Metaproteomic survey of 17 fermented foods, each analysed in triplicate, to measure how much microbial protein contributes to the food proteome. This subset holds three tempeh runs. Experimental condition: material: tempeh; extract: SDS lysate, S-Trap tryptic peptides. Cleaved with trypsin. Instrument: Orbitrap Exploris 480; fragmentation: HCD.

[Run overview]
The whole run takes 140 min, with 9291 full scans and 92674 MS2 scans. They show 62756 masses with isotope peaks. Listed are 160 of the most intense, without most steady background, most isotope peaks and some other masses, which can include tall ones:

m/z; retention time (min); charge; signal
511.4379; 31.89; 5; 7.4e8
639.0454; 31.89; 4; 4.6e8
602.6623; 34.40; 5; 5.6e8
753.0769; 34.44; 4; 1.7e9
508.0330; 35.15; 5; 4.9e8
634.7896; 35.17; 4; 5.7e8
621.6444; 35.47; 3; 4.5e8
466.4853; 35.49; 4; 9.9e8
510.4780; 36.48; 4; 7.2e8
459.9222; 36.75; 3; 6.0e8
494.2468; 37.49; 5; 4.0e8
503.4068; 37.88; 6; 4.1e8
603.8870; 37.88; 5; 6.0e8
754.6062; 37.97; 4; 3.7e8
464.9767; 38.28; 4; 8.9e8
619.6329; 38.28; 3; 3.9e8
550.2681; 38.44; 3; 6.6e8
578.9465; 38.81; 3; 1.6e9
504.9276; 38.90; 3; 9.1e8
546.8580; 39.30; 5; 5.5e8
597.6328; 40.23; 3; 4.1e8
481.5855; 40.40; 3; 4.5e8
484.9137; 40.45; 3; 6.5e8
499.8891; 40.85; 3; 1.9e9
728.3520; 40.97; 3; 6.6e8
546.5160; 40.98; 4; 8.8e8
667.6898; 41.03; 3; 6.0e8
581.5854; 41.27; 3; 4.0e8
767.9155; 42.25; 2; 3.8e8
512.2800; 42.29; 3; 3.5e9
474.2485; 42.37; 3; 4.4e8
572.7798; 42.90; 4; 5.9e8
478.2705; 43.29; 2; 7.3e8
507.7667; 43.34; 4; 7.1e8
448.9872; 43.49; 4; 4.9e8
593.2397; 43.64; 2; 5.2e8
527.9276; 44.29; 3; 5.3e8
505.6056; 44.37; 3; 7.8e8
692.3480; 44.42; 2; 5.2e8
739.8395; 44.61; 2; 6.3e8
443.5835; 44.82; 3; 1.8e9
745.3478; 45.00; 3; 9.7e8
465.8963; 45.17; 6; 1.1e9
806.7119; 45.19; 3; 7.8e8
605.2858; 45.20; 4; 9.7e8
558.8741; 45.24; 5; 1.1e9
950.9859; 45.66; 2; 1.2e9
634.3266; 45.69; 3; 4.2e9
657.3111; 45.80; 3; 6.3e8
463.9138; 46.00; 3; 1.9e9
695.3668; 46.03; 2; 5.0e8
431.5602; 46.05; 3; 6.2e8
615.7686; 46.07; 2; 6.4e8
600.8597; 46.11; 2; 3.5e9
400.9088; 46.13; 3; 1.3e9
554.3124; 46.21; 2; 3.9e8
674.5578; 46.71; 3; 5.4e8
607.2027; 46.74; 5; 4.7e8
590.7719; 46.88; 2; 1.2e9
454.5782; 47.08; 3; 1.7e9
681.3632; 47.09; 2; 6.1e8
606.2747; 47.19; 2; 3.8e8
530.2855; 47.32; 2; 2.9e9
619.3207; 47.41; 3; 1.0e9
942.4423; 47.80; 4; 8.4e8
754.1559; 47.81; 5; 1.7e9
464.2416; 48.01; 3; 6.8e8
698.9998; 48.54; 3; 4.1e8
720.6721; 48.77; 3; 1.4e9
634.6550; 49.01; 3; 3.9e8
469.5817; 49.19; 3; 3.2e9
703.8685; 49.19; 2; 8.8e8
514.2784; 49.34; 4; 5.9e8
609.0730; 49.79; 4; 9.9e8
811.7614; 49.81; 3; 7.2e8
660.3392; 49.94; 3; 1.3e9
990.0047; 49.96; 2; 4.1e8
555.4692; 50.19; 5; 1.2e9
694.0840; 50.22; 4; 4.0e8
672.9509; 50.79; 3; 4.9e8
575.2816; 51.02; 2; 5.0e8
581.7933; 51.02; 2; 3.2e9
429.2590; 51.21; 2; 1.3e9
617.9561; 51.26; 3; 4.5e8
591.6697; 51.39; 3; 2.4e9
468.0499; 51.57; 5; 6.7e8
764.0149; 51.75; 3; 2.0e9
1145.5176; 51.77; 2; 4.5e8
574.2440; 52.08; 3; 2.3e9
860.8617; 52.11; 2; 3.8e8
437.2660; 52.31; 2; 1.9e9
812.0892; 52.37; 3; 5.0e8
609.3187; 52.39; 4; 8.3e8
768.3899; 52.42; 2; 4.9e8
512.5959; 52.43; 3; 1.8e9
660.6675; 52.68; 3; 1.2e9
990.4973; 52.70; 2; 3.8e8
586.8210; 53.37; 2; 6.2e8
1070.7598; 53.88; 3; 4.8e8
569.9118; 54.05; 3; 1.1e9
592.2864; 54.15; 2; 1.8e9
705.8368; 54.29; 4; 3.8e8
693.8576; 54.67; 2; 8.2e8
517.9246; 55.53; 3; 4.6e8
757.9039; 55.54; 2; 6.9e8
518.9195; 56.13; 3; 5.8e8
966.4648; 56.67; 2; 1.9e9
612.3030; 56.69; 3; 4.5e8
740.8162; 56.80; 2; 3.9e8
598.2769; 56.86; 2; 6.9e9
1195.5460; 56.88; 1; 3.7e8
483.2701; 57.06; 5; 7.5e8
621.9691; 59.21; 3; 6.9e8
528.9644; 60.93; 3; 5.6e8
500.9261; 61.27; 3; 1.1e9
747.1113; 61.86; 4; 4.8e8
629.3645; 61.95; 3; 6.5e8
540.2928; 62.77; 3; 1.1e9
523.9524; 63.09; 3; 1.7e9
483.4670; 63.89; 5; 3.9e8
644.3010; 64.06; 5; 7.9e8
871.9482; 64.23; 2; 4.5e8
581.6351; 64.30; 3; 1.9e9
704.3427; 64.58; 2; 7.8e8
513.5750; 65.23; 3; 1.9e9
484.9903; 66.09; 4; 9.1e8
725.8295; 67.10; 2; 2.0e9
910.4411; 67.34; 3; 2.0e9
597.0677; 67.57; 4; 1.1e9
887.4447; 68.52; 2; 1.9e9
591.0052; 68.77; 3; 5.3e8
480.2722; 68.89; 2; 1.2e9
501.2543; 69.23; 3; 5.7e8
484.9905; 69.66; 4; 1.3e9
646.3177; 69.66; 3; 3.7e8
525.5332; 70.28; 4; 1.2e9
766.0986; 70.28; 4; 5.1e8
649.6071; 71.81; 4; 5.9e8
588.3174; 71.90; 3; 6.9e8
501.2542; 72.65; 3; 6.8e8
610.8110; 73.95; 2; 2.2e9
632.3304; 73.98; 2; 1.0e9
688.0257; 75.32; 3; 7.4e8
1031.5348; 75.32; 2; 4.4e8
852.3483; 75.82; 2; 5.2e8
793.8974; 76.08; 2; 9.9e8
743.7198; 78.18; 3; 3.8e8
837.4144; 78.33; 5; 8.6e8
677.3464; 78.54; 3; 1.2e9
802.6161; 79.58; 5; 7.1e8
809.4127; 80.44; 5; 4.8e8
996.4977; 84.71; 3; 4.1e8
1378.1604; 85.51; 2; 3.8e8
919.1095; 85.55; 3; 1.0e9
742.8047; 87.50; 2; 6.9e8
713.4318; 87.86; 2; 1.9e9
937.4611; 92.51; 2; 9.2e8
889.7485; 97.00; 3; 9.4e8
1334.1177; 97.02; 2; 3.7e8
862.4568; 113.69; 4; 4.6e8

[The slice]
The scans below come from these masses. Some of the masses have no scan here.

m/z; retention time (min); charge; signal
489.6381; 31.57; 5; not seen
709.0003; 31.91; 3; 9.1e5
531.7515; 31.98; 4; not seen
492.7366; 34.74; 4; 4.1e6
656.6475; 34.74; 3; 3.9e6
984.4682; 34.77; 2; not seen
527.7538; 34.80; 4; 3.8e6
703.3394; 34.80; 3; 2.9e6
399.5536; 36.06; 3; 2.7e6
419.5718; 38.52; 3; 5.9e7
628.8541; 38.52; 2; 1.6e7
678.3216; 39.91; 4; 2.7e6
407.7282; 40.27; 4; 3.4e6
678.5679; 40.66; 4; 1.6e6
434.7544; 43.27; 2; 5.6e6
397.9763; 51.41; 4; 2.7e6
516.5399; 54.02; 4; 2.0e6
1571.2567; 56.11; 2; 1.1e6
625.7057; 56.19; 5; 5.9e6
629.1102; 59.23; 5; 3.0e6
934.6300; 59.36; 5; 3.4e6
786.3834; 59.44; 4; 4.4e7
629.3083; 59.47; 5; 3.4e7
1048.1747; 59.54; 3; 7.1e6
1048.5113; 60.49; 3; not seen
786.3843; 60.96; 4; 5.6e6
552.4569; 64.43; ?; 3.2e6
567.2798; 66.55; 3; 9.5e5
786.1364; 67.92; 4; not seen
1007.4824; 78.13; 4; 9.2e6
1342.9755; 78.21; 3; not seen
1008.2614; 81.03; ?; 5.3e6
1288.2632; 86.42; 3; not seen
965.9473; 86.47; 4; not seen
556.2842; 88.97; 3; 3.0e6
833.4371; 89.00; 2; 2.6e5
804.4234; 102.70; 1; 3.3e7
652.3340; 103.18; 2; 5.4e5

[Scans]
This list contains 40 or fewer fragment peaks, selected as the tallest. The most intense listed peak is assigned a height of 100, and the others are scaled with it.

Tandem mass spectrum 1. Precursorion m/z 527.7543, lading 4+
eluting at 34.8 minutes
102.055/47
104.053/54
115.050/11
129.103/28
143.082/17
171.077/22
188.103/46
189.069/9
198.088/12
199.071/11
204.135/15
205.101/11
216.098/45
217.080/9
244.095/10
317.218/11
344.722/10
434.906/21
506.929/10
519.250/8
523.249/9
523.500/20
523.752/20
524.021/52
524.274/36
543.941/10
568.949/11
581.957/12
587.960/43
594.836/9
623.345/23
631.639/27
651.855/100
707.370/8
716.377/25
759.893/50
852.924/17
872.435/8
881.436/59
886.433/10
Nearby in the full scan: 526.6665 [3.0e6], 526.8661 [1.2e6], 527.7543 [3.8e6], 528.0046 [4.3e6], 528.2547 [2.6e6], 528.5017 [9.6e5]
Assignments: y2 +GK 204.135, y3 +I 317.218, y7 2+ 344.722, y12 2+ 594.836, y13 2+ +G 623.345, y14 2+ +G 651.855, y14 3+ 434.906, y15 2+ +E 716.377, y16 2+ +S 759.893, y16 3+ 506.929, y18 2+ +GE 852.924, y18 3+ 568.949, y19 2+ +G 881.436, y19 3+ 587.960, y20 3+ +M 631.639, b2 +NT 216.098, y1-H2O 129.103, y15-H2O 2+ 707.370, y19-H2O 2+ 872.435, b2-H2O 198.088, b2-NH3 199.071, a2 188.103, prec-H2O 4+ 523.249, prec-NH3 4+ 523.500, int(GG) 115.050, int(MG) 189.069, int(GGE) 244.095, immonium E 102.055, immonium M 104.053, prec-NH3 4+ M+1 523.752
Likeliest peptide: NTMGGESEGGGGKEEGKSVIGK
Confidence: confident

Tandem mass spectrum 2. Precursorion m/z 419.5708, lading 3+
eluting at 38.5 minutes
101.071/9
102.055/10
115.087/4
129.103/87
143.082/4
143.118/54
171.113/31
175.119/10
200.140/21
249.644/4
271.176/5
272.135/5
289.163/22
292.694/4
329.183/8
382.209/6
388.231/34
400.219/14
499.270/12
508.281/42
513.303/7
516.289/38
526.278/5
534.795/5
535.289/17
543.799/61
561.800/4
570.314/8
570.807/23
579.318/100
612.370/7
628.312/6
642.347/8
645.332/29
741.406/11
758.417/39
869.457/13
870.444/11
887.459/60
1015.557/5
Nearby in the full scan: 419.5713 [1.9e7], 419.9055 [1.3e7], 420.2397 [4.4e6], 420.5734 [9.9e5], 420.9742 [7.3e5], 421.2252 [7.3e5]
Assignments: y1 +R 175.119, y2 +N 289.163, y3 +V 388.231, y4 +Q 516.289, y5 +E 645.332, y6 +L 758.417, y7 +E 887.459, y8 +K 1015.557, y8 2+ 508.281, y9 2+ +A 543.799, y10 2+ +A 579.318, b2 +VA 171.113, b6 612.370, y2-NH3 272.135, y5-NH3 628.312, y9-H2O 2+ 534.795, y9-NH3 2+ 535.289, y10-H2O 2+ 570.314, y10-NH3 2+ 570.807, a2 143.118, int(AA-CO) 115.087, int(AA) 143.082, int(AK) 200.140, int(AAK) 271.176, int(AKE) 329.183, int(AAKE) 400.219, immonium Q 101.071, immonium E 102.055
Likeliest peptide: VAAKELEQVNR
Confidence: confident

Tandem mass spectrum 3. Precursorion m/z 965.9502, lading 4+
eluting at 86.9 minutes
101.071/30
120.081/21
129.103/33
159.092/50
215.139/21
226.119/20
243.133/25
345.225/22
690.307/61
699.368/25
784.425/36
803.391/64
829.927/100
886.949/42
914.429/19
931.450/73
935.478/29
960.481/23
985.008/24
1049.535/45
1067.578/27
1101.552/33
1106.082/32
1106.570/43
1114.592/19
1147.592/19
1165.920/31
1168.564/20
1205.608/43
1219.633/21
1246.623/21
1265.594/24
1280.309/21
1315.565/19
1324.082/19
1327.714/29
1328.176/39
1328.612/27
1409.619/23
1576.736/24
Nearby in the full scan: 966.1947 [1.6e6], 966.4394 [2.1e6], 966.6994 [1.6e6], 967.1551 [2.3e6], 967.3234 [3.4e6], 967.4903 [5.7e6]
Assignments: y3 +GIR 345.225, y6 +DDD 690.307, y7 +I 803.391, y8 +Q 931.450, y10 +GI 1101.552, y8-NH3 914.429, y24-H2O 2+ 1409.619, b10-NH3 1315.565, immonium Q 101.071, immonium F 120.081
Likeliest peptide: EYNDYKLVFC[Carbamidomethyl]PQQAEDNKC[Carbamidomethyl]EDIGIQIDDDGIR
Confidence: possible

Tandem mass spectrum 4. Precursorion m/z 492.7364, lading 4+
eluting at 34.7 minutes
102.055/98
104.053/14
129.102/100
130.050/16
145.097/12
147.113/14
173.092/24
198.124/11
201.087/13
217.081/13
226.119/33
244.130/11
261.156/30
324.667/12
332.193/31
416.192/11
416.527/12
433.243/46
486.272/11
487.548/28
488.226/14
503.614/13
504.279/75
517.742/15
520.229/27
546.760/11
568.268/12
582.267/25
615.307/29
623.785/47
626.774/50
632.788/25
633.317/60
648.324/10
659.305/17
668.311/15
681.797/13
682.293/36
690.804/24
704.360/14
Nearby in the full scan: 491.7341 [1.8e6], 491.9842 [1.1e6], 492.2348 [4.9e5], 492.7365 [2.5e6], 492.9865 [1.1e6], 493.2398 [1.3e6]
Assignments: y1 +K 147.113, y2 +N 261.156, y3 +A 332.193, y4 +T 433.243, y5 +A 504.279, y6 +E 633.317, y7 +A 704.360, y11 2+ 546.760, b4 488.226, b9 2+ 517.742, b10 2+ +E 582.267, b11 2+ +T 632.788, b12 2+ +A 668.311, y1-H2O 129.102, y2-NH3 244.130, y5-H2O 486.272, y6-H2O 615.307, b11-H2O 2+ 623.785, b12-H2O 2+ 659.305, int(TA-CO) 145.097, int(TA) 173.092, int(AE) 201.087, int(SE) 217.081, immonium E 102.055, immonium M 104.053
Likeliest peptide: KEETKEMASETAEATANK
Confidence: confident

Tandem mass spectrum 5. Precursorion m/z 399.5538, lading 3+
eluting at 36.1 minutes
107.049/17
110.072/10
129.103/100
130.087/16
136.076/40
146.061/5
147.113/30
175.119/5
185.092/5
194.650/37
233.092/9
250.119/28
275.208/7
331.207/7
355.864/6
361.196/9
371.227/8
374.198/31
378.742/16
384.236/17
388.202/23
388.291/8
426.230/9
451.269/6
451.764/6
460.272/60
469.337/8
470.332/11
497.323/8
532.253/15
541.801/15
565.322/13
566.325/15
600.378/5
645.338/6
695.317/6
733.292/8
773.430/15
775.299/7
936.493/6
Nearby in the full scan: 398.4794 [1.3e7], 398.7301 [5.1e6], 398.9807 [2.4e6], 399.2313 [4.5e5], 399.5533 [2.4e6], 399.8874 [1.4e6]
Assignments: y1 +K 147.113, y2 +K 275.208, y3 +L 388.291, y3 2+ 194.650, y5 +PD 600.378, y6 2+ +R 378.742, y7 2+ +Y 460.272, y8 2+ +Y 541.801, y1-H2O 129.103, y1-NH3 130.087, y7-H2O 2+ 451.269, y7-NH3 2+ 451.764, a2 250.119, int(YRPD) 532.253, immonium Y 136.076
Likeliest peptide: NYYRPDLKK
Confidence: confident
Likely interfering peptide: RGVAIKDPSTPHGVR, 4+, precursor 398.23. Ions: y1 175.119, y3 331.207, b4 384.236, b5 497.323, y5 565.322

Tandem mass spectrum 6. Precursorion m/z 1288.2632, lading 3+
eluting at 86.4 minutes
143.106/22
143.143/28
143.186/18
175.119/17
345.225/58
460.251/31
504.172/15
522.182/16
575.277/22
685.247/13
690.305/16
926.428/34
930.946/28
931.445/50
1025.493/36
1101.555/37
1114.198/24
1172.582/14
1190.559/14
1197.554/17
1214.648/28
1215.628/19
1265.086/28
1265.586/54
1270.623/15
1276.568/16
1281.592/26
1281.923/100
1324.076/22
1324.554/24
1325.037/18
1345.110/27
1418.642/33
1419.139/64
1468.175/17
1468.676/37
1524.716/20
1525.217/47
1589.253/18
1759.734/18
Assignments: y1 +R 175.119, y3 +GI 345.225, y4 +D 460.251, y5 +D 575.277, y6 +D 690.305, y8 +QI 931.445, y10 +GI 1101.555, y11 +I 1214.648, y16 2+ 930.946, y22 2+ 1265.086, y23 2+ +C[Carbamidomethyl] 1345.110, y24 2+ +F 1418.642, y25 2+ +V 1468.175, y26 2+ +L 1524.716, b4 522.182, b5 +Y 685.247, b7 +KL 926.428, b8 +V 1025.493, b9 +F 1172.582, b21 2+ 1324.076, b4-H2O 504.172, prec-H2O 3+ 1281.592, prec-NH3 3+ 1281.923, y22 2+ M+1 1265.586, y24 2+ M+1 1419.139, y25 2+ M+1 1468.676, y26 2+ M+1 1525.217
Likeliest peptide: EYNDYKLVFC[Carbamidomethyl]PQQAEDNKC[Carbamidomethyl]EDIGIQIDDDGIR selected as M+2
Confidence: probable
Lower-ranked matches: EYNDYKLVFC[Carbamidomethyl]PQ[Deamidated]QAEDNKC[Carbamidomethyl]EDIGIQIDDDGIR selected as M+1 [unlikely]; EYNDYKLVFC[Carbamidomethyl]PQQ[Deamidated]AEDNKC[Carbamidomethyl]EDIGIQIDDDGIR selected as M+1 [unlikely]

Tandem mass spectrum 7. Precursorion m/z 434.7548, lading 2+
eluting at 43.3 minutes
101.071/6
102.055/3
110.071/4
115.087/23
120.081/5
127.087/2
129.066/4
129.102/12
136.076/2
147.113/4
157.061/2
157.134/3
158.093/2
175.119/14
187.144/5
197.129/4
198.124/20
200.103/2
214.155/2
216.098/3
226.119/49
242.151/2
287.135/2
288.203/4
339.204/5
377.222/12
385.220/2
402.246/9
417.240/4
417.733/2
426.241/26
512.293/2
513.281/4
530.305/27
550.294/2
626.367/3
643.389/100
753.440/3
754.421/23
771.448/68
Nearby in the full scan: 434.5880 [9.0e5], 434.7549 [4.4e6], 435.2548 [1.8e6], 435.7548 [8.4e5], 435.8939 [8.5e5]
Assignments: y1 +R 175.119, y2 +L 288.203, y3 +N 402.246, y4 +Q 530.305, y5 +L 643.389, y6 +Q 771.448, b2 +PQ 226.119, b3 +L 339.204, y1-NH3 158.093, y3-NH3 385.220, y4-H2O 512.293, y4-NH3 513.281, y5-NH3 626.367, y6-NH3 754.421, a2 198.124, prec-NH3 2+ 426.241, int(QL-CO) 214.155, int(QL) 242.151, immonium Q 101.071
Likeliest peptide: PQLQNLR
Confidence: confident

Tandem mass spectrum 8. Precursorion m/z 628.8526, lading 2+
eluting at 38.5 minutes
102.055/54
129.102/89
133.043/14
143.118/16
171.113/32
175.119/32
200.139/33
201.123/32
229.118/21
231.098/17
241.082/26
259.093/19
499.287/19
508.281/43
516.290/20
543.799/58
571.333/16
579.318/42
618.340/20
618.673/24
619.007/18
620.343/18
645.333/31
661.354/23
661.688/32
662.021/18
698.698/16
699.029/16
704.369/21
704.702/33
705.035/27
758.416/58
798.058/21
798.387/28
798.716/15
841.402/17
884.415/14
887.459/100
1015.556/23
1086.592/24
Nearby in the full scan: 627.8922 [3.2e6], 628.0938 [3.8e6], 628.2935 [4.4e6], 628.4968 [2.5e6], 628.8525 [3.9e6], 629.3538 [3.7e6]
The same neutral mass as scan 2, in a different charge state and at about the same time. Recurring here: scan 2's y4, y5, y6, y7, y8, y8 2+, y9 2+ and y10 2+.
Assignments: y1 +R 175.119, y4 +QVN 516.290, y5 +E 645.333, y6 +L 758.416, y7 +E 887.459, y8 +K 1015.556, y8 2+ 508.281, y9 +A 1086.592, y9 2+ 543.799, y10 2+ +A 579.318, b2 +VA 171.113, b5 +AKE 499.287, a2 143.118, prec-NH3 2+ 620.343, int(AK) 200.139, immonium E 102.055
Likeliest peptide: VAAKELEQVNR
Confidence: confident

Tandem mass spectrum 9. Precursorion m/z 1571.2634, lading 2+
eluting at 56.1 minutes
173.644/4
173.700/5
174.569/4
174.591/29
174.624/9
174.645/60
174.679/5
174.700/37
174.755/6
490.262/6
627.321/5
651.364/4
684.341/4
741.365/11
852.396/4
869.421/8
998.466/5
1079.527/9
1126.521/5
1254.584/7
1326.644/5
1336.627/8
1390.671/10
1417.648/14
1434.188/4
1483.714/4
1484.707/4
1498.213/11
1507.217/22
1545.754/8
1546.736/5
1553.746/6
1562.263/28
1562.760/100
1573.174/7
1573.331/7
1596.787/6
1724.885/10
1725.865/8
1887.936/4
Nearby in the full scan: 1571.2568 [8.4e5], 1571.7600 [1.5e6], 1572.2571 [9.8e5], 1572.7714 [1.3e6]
Assignments: y4 490.262, y5 +H 627.321, y6 +G 684.341, y7 +G 741.365, y8 +Q 869.421, y9 +E 998.466, y10 +Q 1126.521, y11 +Q 1254.584, y12 +Y 1417.648, y13 +K 1545.754, b5 651.364, b9 1079.527, b11 +QE 1336.627, b12 +F 1483.714, b13 +L 1596.787, b14 +K 1724.885, b15 +Y 1887.936, b22 2+ 1326.644, b23 2+ +Q 1390.671, b24 2+ +S 1434.188, b25 2+ +Q 1498.213, y8-NH3 852.396, y25-NH3 2+ 1484.707, prec-H2O 2+ 1562.263, prec-NH3 2+ 1562.760
Likeliest peptide: RFYLAGNQEQEFLKYQQEQGGHQSQK
Confidence: confident

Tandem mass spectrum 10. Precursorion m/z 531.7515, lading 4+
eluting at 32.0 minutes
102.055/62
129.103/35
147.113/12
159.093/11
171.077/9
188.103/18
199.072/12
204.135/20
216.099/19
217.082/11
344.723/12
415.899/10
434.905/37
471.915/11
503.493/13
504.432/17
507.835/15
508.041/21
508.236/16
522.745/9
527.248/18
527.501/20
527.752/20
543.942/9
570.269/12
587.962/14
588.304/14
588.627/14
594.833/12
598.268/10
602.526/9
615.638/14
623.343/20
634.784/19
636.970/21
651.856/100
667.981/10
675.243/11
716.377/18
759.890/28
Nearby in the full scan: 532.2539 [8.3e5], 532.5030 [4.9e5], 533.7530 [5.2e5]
Relative to scan 1, this peptide measures about 15.99 Da heavier. Shared peaks include scan 1's y7 2+, y12 2+, y13 2+, y14 2+, y14 3+, y15 2+, y16 2+ and y19 3+. Moved by the same mass, divided by the ion's charge: scan 1's y20 3+ to 636.970.
Assignments: y1 +K 147.113, y2 +G 204.135, y7 2+ 344.723, y12 2+ 594.833, y13 2+ +G 623.343, y13 3+ 415.899, y14 2+ +G 651.856, y14 3+ 434.905, y15 2+ +E 716.377, y16 2+ +S 759.890, y19 3+ +GGE 587.962, y20 3+ +M[Oxidation] 636.970, b2 +NT 216.099, y1-H2O 129.103, b2-NH3 199.072, b7-H2O 675.243, a2 188.103, prec-H2O 4+ 527.248, prec-NH3 4+ 527.501, int(ES) 217.082, immonium E 102.055, prec-NH3 4+ M+1 527.752
Likeliest peptide: NTM[Oxidation]GGESEGGGGKEEGKSVIGK
Confidence: probable

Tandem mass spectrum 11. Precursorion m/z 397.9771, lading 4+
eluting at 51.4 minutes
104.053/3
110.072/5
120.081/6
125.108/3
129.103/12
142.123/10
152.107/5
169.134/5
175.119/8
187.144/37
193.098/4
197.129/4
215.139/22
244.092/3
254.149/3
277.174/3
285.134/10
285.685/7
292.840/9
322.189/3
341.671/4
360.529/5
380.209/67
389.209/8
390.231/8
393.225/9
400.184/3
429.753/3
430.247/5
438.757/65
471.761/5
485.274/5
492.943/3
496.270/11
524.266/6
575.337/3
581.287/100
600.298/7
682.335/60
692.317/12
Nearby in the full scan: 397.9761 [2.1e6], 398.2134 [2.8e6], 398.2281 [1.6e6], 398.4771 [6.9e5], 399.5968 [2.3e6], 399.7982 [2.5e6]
Assignments: y1 +R 175.119, y6 2+ 390.231, y7 2+ +P 438.757, y7 3+ 292.840, y8 2+ +D 496.270, b4 485.274, y7-H2O 2+ 429.753, y7-NH3 2+ 430.247, immonium F 120.081
Likeliest peptide: IKNEIDPSLTFRR
Confidence: probable

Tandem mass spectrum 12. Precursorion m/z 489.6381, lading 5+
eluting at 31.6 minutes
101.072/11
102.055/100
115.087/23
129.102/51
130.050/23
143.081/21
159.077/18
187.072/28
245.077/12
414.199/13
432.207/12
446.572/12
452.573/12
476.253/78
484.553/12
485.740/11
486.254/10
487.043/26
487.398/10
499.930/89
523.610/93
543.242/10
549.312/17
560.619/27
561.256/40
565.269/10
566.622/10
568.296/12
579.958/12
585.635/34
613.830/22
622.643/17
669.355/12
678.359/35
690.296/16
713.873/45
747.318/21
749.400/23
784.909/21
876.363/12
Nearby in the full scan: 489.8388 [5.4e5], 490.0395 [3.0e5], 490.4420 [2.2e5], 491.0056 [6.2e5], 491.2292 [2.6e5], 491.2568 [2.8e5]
Assignments: y9 2+ 549.312, y10 2+ +E 613.830, y11 2+ +E 678.359, y11 3+ 452.573, y12 2+ +A 713.873, y12 3+ 476.253, y13 2+ +A 749.400, y13 3+ 499.930, y14 2+ +A 784.909, y14 3+ 523.610, y15 3+ +E 566.622, y16 3+ +G 585.635, b4 432.207, b5 +E 561.256, b6 +E 690.296, b7 +G 747.318, b8 +E 876.363, y11-H2O 2+ 669.355, b4-H2O 414.199, b5-H2O 543.242, int(AA-CO) 115.087, int(AA) 143.081, int(EG-CO) 159.077, int(EG) 187.072, immonium Q 101.072, immonium E 102.055
Likeliest peptide: KDSTEEGEAAAEETKKSNHVQR
Confidence: probable

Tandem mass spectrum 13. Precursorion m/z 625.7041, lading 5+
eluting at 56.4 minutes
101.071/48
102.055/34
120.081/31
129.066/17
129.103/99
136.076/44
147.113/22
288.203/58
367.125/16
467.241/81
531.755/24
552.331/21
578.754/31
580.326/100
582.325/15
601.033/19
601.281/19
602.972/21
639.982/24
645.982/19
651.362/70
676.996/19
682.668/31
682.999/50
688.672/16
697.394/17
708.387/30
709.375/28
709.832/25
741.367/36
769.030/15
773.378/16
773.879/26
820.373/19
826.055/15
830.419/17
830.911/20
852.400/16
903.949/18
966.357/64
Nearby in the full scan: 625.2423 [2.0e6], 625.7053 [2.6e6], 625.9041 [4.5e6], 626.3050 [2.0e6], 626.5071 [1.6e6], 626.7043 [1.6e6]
Assignments: none made
Likeliest peptide: unidentified

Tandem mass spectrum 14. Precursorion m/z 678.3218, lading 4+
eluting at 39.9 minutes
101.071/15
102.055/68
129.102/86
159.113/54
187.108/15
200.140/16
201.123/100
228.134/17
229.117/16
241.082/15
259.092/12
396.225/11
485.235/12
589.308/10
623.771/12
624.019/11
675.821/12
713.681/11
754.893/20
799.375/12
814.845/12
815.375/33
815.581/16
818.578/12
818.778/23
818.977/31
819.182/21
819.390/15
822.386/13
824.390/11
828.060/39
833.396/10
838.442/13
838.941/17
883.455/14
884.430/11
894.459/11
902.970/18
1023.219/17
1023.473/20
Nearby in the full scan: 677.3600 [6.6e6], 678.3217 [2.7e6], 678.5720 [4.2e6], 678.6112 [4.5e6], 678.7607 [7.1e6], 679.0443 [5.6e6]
Assignments: y13 2+ 675.821, y15 2+ +YD 814.845, y23 3+ 828.060, b2 +DI 229.117, b9 2+ 485.235, y1-H2O 129.102, a2 201.123
Likeliest peptide: DISATKTHDIYDSATDNNNNKTGSK
Confidence: possible

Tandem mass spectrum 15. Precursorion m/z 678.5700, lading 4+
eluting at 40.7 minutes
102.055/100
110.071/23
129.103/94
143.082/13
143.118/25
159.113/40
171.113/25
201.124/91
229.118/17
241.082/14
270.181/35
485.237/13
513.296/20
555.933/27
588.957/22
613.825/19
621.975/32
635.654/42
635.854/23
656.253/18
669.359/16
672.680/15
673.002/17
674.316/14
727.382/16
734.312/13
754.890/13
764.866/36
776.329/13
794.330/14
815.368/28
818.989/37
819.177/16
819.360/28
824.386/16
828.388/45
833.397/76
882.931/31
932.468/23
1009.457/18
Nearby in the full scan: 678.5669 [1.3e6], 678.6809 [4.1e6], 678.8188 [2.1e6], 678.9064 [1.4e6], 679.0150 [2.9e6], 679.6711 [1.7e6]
Assignments: none made
Likeliest peptide: unknown

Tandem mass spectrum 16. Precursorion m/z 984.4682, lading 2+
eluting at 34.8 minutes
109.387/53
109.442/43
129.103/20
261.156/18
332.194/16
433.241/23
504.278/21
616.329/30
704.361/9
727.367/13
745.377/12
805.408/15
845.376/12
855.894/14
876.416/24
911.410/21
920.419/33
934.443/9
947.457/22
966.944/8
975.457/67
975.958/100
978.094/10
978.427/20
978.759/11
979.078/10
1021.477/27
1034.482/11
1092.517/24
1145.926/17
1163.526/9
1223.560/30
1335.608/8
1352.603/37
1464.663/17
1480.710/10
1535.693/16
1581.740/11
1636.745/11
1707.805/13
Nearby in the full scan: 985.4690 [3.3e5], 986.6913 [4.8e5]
The same neutral mass as scan 4, at another charge and at about the same time. Recurring here: scan 4's y2, y3, y4, y5 and y7.
Assignments: y2 +NK 261.156, y3 +A 332.194, y4 +T 433.241, y5 +A 504.278, y7 +AE 704.361, y8 +T 805.408, y9 +E 934.443, y10 +S 1021.477, y11 +A 1092.517, y12 +M 1223.560, y13 +E 1352.603, y14 +K 1480.710, y15 +T 1581.740, y16 2+ +E 855.894, y17 2+ +E 920.419, b5 616.329, b6 +E 745.377, b7 +M 876.416, b8 +A 947.457, b9 +S 1034.482, b10 +E 1163.526, b12 +TA 1335.608, b13 +E 1464.663, b14 +A 1535.693, b15 +T 1636.745, b16 +A 1707.805, b17 2+ +N 911.410, y1-H2O 129.103, b6-H2O 727.367, b16-H2O 2+ 845.376, prec-H2O 2+ 975.457, prec-NH3 2+ 975.958
Likeliest peptide: KEETKEMASETAEATANK
Confidence: confident

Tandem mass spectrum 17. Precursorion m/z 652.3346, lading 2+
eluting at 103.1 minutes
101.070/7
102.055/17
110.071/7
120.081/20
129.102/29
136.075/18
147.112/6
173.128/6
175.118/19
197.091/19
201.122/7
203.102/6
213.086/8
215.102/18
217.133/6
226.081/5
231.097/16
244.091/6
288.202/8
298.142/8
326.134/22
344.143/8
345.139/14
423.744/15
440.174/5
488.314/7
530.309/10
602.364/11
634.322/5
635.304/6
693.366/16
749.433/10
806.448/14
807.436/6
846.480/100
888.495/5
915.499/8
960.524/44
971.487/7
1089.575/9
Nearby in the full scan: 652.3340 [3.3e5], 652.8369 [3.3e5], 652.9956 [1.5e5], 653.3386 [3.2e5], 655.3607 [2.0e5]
Assignments: y1 +R 175.118, y2 +L 288.202, y4 +SI 488.314, y5 +N 602.364, y6 +F 749.433, y7 +P 846.480, y7 2+ 423.744, y8 +N 960.524, y9 +E 1089.575, b2 +[Acetyl]-AT 215.102, b3 +E 344.143, b2-H2O 197.091, b3-H2O 326.134, b4-H2O 440.174, int(SI-CO) 173.128, int(SI) 201.122, int(TE-CO) 203.102, int(TE-H2O) 213.086, int(EN-H2O) 226.081, int(TE) 231.097, int(EN) 244.091, int(TEN) 345.139, immonium E 102.055, immonium F 120.081
Likeliest peptide: [Acetyl]-ATENPFNSILR
Confidence: confident

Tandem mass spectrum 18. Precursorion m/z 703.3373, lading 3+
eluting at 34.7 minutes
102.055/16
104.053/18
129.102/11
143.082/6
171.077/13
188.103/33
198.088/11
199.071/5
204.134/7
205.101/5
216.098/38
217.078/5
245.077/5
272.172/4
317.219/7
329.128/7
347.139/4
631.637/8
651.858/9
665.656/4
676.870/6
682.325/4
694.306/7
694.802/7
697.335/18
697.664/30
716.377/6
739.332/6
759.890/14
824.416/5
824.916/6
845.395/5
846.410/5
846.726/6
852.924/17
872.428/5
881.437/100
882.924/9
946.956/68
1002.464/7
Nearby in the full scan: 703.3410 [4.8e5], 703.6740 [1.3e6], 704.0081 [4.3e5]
The same neutral mass as scan 1, at another charge and at about the same time. Recurring here: scan 1's y2, y3, y14 2+, y15 2+, y16 2+, y18 2+, y19 2+ and y20 3+.
Assignments: y2 +GK 204.134, y3 +I 317.219, y14 2+ 651.858, y15 2+ +E 716.377, y16 2+ +S 759.890, y17 2+ +E 824.416, y18 2+ +G 852.924, y19 2+ +G 881.437, y20 2+ +M 946.956, y20 3+ 631.637, b2 +NT 216.098, b3 +M 347.139, y1-H2O 129.102, y19-H2O 2+ 872.428, b2-H2O 198.088, b2-NH3 199.071, b3-H2O 329.128, a2 188.103, prec-H2O 3+ 697.335, prec-NH3 3+ 697.664, immonium E 102.055, immonium M 104.053, y17 2+ M+1 824.916
Likeliest peptide: NTMGGESEGGGGKEEGKSVIGK
Confidence: probable

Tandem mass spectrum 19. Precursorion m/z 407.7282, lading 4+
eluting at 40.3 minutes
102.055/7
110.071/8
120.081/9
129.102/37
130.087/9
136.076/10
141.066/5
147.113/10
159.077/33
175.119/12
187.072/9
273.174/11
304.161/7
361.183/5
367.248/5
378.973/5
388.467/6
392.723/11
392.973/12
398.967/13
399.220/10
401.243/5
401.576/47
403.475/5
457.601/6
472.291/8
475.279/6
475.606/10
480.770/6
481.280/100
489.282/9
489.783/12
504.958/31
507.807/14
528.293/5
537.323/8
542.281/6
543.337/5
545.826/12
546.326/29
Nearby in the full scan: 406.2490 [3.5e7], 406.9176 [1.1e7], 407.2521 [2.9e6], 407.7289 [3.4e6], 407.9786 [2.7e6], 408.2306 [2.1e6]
Assignments: y1 +R 175.119, y2 +E 304.161, y4 2+ +IK 273.174, y7 2+ +LRE 472.291, y8 2+ +A 507.807, y11 3+ +REA 457.601, y12 3+ +A 481.280, y13 3+ +A 504.958, y13 4+ 378.973, b2 +DA 187.072, b10 2+ 542.281, a2 159.077, prec-NH3 4+ 403.475, immonium E 102.055
Likeliest peptide: DAAREAALREIKER
Confidence: confident

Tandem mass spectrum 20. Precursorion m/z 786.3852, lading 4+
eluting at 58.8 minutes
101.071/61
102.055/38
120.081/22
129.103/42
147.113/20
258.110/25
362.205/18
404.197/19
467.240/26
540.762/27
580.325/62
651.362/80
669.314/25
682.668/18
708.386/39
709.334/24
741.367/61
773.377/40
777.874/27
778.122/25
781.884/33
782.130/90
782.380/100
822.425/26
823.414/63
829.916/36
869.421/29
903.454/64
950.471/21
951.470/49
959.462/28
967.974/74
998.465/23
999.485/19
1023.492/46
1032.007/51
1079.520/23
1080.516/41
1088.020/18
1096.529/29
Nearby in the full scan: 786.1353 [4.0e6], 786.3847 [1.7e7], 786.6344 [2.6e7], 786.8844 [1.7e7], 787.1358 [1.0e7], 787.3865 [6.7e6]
Relative to scan 9, this peptide measures about 1.00 Da heavier. Recurring here: that scan's b5, y7, y8 and y9. Shifted by that mass: scan 9's b9 to 1080.516.
Assignments: y1 +K 147.113, y3 +SQ 362.205, y7 741.367, y8 +Q 869.421, y9 +E 998.465, y12 2+ +YQQ 709.334, y13 2+ +K 773.377, y14 2+ +L 829.916, y15 2+ +F 903.454, y16 2+ +E 967.974, y17 2+ +Q 1032.007, y18 2+ +E 1096.529, b3 +RFY 467.240, b4 +L 580.325, b5 +A 651.362, b6 +G 708.386, b7 +N[Deamidated] 823.414, b8 +Q 951.470, b9 +E 1080.516, b9 2+ 540.762, b11 2+ +QE 669.314, b25 3+ 999.485, y1-H2O 129.103, y16-NH3 2+ 959.462, y17-NH3 2+ 1023.492, y18-NH3 2+ 1088.020, prec-H2O 4+ 781.884, prec-NH3 4+ 782.130, int(QE) 258.110, immonium Q 101.071, immonium E 102.055, immonium F 120.081, prec-NH3 4+ M+1 782.380
Likeliest peptide: RFYLAGN[Deamidated]QEQEFLKYQQEQGGHQSQK
Confidence: probable
Lower-ranked matches: RFYLAGNQ[Deamidated]EQEFLKYQQEQGGHQSQK [unlikely]

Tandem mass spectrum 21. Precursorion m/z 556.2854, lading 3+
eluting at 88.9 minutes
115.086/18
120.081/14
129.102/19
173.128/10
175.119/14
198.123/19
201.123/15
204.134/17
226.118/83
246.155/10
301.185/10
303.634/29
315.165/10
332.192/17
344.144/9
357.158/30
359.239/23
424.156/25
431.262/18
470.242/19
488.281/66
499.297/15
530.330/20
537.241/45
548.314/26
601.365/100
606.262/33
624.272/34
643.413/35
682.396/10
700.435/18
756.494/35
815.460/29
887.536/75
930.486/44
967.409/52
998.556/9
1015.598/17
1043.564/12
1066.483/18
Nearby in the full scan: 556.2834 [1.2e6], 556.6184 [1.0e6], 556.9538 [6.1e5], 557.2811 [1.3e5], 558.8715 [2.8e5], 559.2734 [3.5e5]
Assignments: y1 +R 175.119, y2 +A 246.155, y3 +I 359.239, y4 +E 488.281, y5 +I 601.365, y5 2+ 301.185, y6 +V 700.435, y7 +D 815.460, y8 +D 930.486, y9 +L 1043.564, b4 424.156, b5 +I 537.241, b6 +S 624.272, b9 +LDD 967.409, b10 +V 1066.483, b6-H2O 606.262, b6-H2O 2+ 303.634, int(IS-CO) 173.128, int(IS) 201.123, int(NIS) 315.165, int(LDD) 344.144
Likeliest peptide: HN[Deamidated]GNISLDDVIEIAR
Confidence: probable
Lower-ranked matches: HNGN[Deamidated]ISLDDVIEIAR [unlikely]

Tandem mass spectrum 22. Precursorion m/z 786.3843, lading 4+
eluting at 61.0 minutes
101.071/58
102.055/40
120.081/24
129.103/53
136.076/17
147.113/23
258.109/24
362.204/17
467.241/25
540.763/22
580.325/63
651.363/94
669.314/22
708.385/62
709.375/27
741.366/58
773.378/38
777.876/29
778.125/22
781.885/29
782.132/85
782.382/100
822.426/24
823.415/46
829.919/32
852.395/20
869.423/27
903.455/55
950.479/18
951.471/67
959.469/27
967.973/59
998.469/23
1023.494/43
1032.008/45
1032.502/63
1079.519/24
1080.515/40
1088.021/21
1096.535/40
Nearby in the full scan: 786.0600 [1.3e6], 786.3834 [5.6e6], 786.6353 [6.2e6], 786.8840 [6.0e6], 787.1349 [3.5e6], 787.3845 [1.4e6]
The same precursor as scan 20, but 2 min later. Shared peaks include scan 20's y8, y9, y13 2+, y14 2+, y15 2+, y16 2+, y17 2+ and y18 2+.
Assignments: y1 +K 147.113, y3 +SQ 362.204, y7 741.366, y8 +Q 869.423, y9 +E 998.469, y13 2+ 773.378, y14 2+ +L 829.919, y15 2+ +F 903.455, y16 2+ +E 967.973, y17 2+ +Q 1032.008, y18 2+ +E 1096.535, b3 +RFY 467.241, b4 +L 580.325, b5 +A 651.363, b6 +G 708.385, b7 +N[Deamidated] 823.415, b8 +Q 951.471, b9 +E 1080.515, b9 2+ 540.763, b11 2+ +QE 669.314, y1-H2O 129.103, y8-NH3 852.395, y16-NH3 2+ 959.469, y17-NH3 2+ 1023.494, y18-NH3 2+ 1088.021, prec-H2O 4+ 781.885, prec-NH3 4+ 782.132, int(QE) 258.109, immonium Q 101.071, immonium E 102.055, immonium F 120.081, immonium Y 136.076, prec-NH3 4+ M+1 782.382, y17 2+ M+1 1032.502
Likeliest peptide: RFYLAGN[Deamidated]QEQEFLKYQQEQGGHQSQK
Confidence: likely
Lower-ranked matches: RFYLAGNQ[Deamidated]EQEFLKYQQEQGGHQSQK [unlikely]

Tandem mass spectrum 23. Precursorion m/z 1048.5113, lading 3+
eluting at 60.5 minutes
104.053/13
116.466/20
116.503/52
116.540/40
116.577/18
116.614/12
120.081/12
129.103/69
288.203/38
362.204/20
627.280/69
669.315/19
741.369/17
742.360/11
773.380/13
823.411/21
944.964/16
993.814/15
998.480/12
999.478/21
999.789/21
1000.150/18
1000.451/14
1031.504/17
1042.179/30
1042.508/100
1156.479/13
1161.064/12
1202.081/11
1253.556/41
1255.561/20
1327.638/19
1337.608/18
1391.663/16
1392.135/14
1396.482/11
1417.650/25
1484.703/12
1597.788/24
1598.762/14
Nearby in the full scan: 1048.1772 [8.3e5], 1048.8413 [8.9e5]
Assignments: y3 +SQK 362.204, y7 741.369, y9 +EQ 998.480, y12 +YQQ 1417.650, y13 2+ +K 773.380, b7 823.411, b11 1337.608, b11 2+ 669.315, b12 +F 1484.703, b13 +L 1597.788, b15 2+ +KY 944.964, y1-H2O 129.103, prec-H2O 3+ 1042.179, prec-NH3 3+ 1042.508, immonium F 120.081, y9 M+1 999.478
Likeliest peptide: RFYLAGN[Deamidated]QEQEFLKYQQEQGGHQSQK selected as M+1
Confidence: likely

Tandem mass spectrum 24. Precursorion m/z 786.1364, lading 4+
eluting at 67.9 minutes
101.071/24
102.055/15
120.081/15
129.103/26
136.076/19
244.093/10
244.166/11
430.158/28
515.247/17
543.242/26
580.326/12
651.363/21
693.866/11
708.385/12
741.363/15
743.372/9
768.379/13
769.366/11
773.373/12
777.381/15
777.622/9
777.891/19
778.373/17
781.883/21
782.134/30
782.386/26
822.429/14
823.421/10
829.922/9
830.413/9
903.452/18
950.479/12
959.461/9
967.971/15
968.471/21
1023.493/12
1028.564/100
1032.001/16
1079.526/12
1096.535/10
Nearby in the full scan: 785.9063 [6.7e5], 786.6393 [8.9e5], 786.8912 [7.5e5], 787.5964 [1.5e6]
The same neutral mass as scan 9, in a different charge state, but 12 min later. Recurring here: scan 9's b5, b9 and y7.
Assignments: y7 741.363, y13 2+ 773.373, y14 2+ +L 829.922, y15 2+ +F 903.452, y16 2+ +E 967.971, y17 2+ +Q 1032.001, y18 2+ +E 1096.535, b4 580.326, b5 +A 651.363, b6 +G 708.385, b7 +N 822.429, b8 +Q 950.479, b9 +E 1079.526, y1-H2O 129.103, y16-NH3 2+ 959.461, y17-NH3 2+ 1023.493, prec-NH3 4+ 781.883, immonium Q 101.071, immonium E 102.055, immonium F 120.081, immonium Y 136.076, prec-NH3 4+ M+1 782.134, prec-NH3 4+ M+2 782.386, y16 2+ M+1 968.471
Likeliest peptide: RFYLAGNQEQEFLKYQQEQGGHQSQK
Confidence: probable

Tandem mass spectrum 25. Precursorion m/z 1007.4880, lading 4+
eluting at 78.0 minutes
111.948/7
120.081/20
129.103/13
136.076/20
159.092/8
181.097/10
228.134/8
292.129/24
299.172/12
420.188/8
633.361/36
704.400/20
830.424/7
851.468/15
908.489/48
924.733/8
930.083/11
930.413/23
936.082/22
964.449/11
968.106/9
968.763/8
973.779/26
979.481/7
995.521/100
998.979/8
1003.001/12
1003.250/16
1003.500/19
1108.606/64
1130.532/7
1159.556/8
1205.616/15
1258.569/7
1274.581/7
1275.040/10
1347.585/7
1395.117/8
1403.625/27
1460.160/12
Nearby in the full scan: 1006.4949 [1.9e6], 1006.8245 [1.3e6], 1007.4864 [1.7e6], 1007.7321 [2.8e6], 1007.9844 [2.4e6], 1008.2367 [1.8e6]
Assignments: y5 633.361, y6 +A 704.400, y7 +F 851.468, y8 +G 908.489, y9 +S 995.521, y10 +L 1108.606, b2 +YQ 292.129, b3 +Q 420.188, b22 2+ 1274.581, b25 2+ +GSN 1403.625, b25 3+ 936.082, b26 2+ +I 1460.160, b26 3+ 973.779, y1-H2O 129.103, b25-NH3 2+ 1395.117, int(NI) 228.134, immonium F 120.081, immonium Y 136.076
Likeliest peptide: YQQQQQGGSQSQKGKQQEEENEGSNILSGFAPEFLK
Confidence: probable

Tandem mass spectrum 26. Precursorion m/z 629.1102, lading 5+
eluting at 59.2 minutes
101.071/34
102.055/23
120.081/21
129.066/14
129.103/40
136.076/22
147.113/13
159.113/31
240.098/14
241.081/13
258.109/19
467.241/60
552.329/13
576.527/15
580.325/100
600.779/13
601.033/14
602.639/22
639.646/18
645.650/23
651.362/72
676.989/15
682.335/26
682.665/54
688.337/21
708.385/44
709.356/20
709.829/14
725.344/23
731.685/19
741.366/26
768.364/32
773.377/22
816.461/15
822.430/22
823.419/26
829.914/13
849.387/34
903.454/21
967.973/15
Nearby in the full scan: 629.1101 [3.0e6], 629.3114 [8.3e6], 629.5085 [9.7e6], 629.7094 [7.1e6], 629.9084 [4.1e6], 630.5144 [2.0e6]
Same neutral mass as scan 24, in a different charge state, but 9 min earlier. Recurring here: that scan's b5, b6, b7, y7, y13 2+, y14 2+, y15 2+ and y16 2+.
Assignments: y1 +K 147.113, y7 741.366, y13 2+ 773.377, y14 2+ +L 829.914, y15 2+ +F 903.454, y15 3+ 602.639, y16 2+ +E 967.973, y16 3+ 645.650, y17 3+ +Q 688.337, b3 +RFY 467.241, b4 +L 580.325, b5 +A 651.362, b6 +G 708.385, b7 +N 822.430, y1-H2O 129.103, a4 552.329, int(AG) 129.066, int(QE-H2O) 240.098, int(QE) 258.109, immonium Q 101.071, immonium E 102.055, immonium F 120.081, immonium Y 136.076
Likeliest peptide: RFYLAGNQEQEFLKYQQEQGGHQSQK
Confidence: probable

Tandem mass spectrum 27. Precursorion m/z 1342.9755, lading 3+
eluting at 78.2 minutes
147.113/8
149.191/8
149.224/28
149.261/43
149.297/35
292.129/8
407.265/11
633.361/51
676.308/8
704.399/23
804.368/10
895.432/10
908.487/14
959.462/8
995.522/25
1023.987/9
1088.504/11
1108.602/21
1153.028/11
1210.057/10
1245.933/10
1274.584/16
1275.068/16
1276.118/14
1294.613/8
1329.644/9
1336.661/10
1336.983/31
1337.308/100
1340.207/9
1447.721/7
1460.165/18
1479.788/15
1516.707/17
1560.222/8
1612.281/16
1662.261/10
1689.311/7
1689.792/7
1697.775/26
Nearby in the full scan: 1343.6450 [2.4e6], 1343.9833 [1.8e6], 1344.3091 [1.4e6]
The same neutral mass as scan 25, at another charge and at about the same time. Recurring here: scan 25's b2, b22 2+, b26 2+, y5, y6, y8, y9 and y10.
Assignments: y1 +K 147.113, y3 +FL 407.265, y5 +PE 633.361, y6 +A 704.399, y8 +GF 908.487, y9 +S 995.522, y10 +L 1108.602, y14 1479.788, y23 2+ 1276.118, y26 2+ +SQK 1447.721, y30 2+ 1612.281, y34 3+ 1245.933, b2 +YQ 292.129, b5 +QQQ 676.308, b6 +Q 804.368, b16 2+ 895.432, b17 2+ +Q 959.462, b18 2+ +E 1023.987, b19 2+ +E 1088.504, b20 2+ +E 1153.028, b21 2+ +N 1210.057, b22 2+ +E 1274.584, b26 2+ 1460.165, b27 2+ +L 1516.707, b28 2+ +S 1560.222, b30 2+ +GF 1662.261, b31 2+ +A 1697.775, prec-H2O 3+ 1336.983, prec-NH3 3+ 1337.308
Likeliest peptide: YQQQQQGGSQSQKGKQQEEENEGSNILSGFAPEFLK
Confidence: confident

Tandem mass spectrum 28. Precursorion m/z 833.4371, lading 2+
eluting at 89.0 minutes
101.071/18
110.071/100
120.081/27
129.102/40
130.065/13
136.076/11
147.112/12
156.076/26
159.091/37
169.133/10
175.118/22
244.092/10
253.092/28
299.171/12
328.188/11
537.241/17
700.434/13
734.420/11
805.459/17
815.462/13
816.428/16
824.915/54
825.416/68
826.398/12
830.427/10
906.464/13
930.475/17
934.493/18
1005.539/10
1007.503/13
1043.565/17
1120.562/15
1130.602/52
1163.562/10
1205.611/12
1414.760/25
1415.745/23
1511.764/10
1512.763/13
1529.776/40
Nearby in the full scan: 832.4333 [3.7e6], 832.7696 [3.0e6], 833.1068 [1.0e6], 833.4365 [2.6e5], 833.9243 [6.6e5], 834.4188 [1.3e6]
Relative to scan 21, this peptide measures about 0.97 Da lighter. The peaks in common include scan 21's y1, y6, y7, y8 and y9.
Assignments: y1 +R 175.118, y6 700.434, y7 +D 815.462, y8 +D 930.475, y9 +L 1043.565, y10 +S 1130.602, y13 +GNI 1414.760, y14-NH3 1511.764, prec-NH3 2+ 824.915, int(DVI) 328.188, immonium H 110.071, prec-NH3 2+ M+1 825.416, y14-NH3 M+1 1512.763
Likeliest peptide: HNGNISLDDVIEIAR
Confidence: confident

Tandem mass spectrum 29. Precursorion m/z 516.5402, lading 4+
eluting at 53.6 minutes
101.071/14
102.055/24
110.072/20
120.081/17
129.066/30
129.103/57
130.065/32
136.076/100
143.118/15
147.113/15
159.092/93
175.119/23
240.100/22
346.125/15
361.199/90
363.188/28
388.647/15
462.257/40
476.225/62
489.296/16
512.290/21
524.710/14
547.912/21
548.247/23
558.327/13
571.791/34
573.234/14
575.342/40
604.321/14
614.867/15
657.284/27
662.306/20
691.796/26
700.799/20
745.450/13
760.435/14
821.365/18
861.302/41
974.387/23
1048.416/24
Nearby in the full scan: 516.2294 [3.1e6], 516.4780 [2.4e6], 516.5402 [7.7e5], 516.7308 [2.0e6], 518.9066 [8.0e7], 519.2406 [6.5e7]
Assignments: y1 +R 175.119, y6 760.435, y9 2+ +LEL 558.327, y10 2+ +I 614.867, b5-NH3 662.306, prec-NH3 4+ 512.290, immonium Q 101.071, immonium E 102.055, immonium H 110.072
Likeliest peptide: RHQQEGVILELSKEQIR
Confidence: probable

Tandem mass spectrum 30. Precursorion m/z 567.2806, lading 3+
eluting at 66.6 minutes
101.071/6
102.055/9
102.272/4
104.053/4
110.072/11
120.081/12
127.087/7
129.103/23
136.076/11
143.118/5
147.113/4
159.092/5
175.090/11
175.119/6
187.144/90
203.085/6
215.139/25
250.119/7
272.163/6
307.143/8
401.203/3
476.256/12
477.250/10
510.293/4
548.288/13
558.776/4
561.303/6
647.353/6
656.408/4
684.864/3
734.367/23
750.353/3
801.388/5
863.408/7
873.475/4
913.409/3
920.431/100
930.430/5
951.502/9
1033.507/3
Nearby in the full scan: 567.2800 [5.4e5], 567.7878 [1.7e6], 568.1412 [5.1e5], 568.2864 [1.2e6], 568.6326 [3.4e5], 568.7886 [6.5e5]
Assignments: y1 +R 175.119, y5 561.303, y9 951.502, y9 2+ 476.256, a2 250.119, immonium E 102.055, immonium H 110.072, immonium Y 136.076, immonium W 159.092
Likeliest peptide: NYDWGLPGHVSEVAR
Confidence: possible
Likely interfering peptide: TLGEWAGLC[Carbamidomethyl]K, 2+, precursor 567.78. Ions: y1 147.113, b2 215.139, y2 307.143, b4 401.203, y4 477.250, y5 548.288, y6 734.367, y7 863.408, y8 920.431, y9 1033.507

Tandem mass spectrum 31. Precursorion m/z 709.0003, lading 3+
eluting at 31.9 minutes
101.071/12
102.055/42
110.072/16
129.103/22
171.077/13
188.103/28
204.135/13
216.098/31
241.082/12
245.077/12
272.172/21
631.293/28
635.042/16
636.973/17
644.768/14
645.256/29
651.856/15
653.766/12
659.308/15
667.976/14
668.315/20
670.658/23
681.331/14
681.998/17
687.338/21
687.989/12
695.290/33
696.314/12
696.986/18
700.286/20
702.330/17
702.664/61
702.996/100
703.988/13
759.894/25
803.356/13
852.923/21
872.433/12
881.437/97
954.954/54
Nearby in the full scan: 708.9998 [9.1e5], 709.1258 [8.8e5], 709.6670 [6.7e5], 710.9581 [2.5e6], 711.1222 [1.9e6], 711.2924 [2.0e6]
Assignments: y2 +GK 204.135, y14 2+ 651.856, y16 2+ +SE 759.894, y18 2+ +GE 852.923, y19 2+ +G 881.437, y20 2+ +M[Oxidation] 954.954, y20 3+ 636.973, y21 3+ +T 670.658, b2 +NT 216.098, y1-H2O 129.103, y19-H2O 2+ 872.433, b14-H2O 2+ 645.256, a2 188.103, prec-CH4SO 3+ 687.338, prec-H2O 3+ 702.664, prec-NH3 3+ 702.996, immonium E 102.055
Likeliest peptide: NTM[Oxidation]GGESEGGGGKEEGKSVIGK selected as M+1
Confidence: probable

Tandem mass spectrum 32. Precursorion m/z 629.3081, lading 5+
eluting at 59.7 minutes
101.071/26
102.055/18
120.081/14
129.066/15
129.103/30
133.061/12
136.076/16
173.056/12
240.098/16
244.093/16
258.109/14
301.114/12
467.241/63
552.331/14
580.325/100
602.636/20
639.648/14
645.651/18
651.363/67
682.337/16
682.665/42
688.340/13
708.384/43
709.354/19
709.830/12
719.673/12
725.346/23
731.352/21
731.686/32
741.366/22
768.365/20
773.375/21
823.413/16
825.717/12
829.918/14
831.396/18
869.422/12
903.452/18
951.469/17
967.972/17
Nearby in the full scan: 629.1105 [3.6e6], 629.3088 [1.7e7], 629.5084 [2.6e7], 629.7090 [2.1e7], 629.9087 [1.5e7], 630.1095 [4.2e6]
The same neutral mass as scan 20, in a different charge state. Shared peaks include that scan's b7, b8, y7, y8, y13 2+, y14 2+, y15 2+ and y16 2+.
Assignments: y7 741.366, y8 +Q 869.422, y13 2+ 773.375, y14 2+ +L 829.918, y15 2+ +F 903.452, y15 3+ 602.636, y16 2+ +E 967.972, y16 3+ 645.651, y17 3+ +Q 688.340, y18 3+ +E 731.352, b3 +RFY 467.241, b4 +L 580.325, b5 +A 651.363, b6 +G 708.384, b7 +N[Deamidated] 823.413, b8 +Q 951.469, y1-H2O 129.103, a4 552.331, int(AG) 129.066, int(GN[Deamidated]) 173.056, int(QE-H2O) 240.098, int(N[Deamidated]Q) 244.093, int(QE) 258.109, int(GN[Deamidated]Q) 301.114, immonium Q 101.071, immonium E 102.055, immonium F 120.081, immonium Y 136.076, y18 3+ M+1 731.686
Likeliest peptide: RFYLAGN[Deamidated]QEQEFLKYQQEQGGHQSQK
Confidence: probable

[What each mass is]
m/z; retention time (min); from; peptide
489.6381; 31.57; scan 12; KDSTEEGEAAAEETKKSNHVQR
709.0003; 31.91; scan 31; NTM[Oxidation]GGESEGGGGKEEGKSVIGK selected as M+1
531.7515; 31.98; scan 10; NTM[Oxidation]GGESEGGGGKEEGKSVIGK
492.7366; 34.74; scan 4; KEETKEMASETAEATANK
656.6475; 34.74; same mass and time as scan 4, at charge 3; KEETKEMASETAEATANK
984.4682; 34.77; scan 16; KEETKEMASETAEATANK
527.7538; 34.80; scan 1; NTMGGESEGGGGKEEGKSVIGK
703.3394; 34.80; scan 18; NTMGGESEGGGGKEEGKSVIGK
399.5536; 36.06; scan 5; NYYRPDLKK
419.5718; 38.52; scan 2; VAAKELEQVNR
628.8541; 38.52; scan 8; VAAKELEQVNR
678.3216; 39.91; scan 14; DISATKTHDIYDSATDNNNNKTGSK (uncertain)
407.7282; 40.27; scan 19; DAAREAALREIKER
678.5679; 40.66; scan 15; unlabelled
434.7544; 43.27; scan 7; PQLQNLR
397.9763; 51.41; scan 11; IKNEIDPSLTFRR
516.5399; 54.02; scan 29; RHQQEGVILELSKEQIR
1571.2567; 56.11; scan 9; RFYLAGNQEQEFLKYQQEQGGHQSQK
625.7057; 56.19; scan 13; unlabelled
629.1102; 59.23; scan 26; RFYLAGNQEQEFLKYQQEQGGHQSQK
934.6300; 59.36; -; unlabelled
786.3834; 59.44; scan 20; RFYLAGN[Deamidated]QEQEFLKYQQEQGGHQSQK (site uncertain)
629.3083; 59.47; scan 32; RFYLAGN[Deamidated]QEQEFLKYQQEQGGHQSQK
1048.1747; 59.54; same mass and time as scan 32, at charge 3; RFYLAGN[Deamidated]QEQEFLKYQQEQGGHQSQK
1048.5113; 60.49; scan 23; RFYLAGN[Deamidated]QEQEFLKYQQEQGGHQSQK selected as M+1 (uncertain)
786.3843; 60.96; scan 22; RFYLAGN[Deamidated]QEQEFLKYQQEQGGHQSQK (site uncertain)
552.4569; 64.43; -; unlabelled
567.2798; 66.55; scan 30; NYDWGLPGHVSEVAR (uncertain)
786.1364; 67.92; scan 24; RFYLAGNQEQEFLKYQQEQGGHQSQK
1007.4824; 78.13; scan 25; YQQQQQGGSQSQKGKQQEEENEGSNILSGFAPEFLK
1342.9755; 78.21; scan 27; YQQQQQGGSQSQKGKQQEEENEGSNILSGFAPEFLK
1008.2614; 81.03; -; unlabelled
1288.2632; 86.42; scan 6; EYNDYKLVFC[Carbamidomethyl]PQQAEDNKC[Carbamidomethyl]EDIGIQIDDDGIR selected as M+2
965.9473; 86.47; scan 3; EYNDYKLVFC[Carbamidomethyl]PQQAEDNKC[Carbamidomethyl]EDIGIQIDDDGIR (uncertain)
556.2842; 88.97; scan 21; HN[Deamidated]GNISLDDVIEIAR (site uncertain)
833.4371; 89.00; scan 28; HNGNISLDDVIEIAR
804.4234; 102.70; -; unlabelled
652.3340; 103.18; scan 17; [Acetyl]-ATENPFNSILR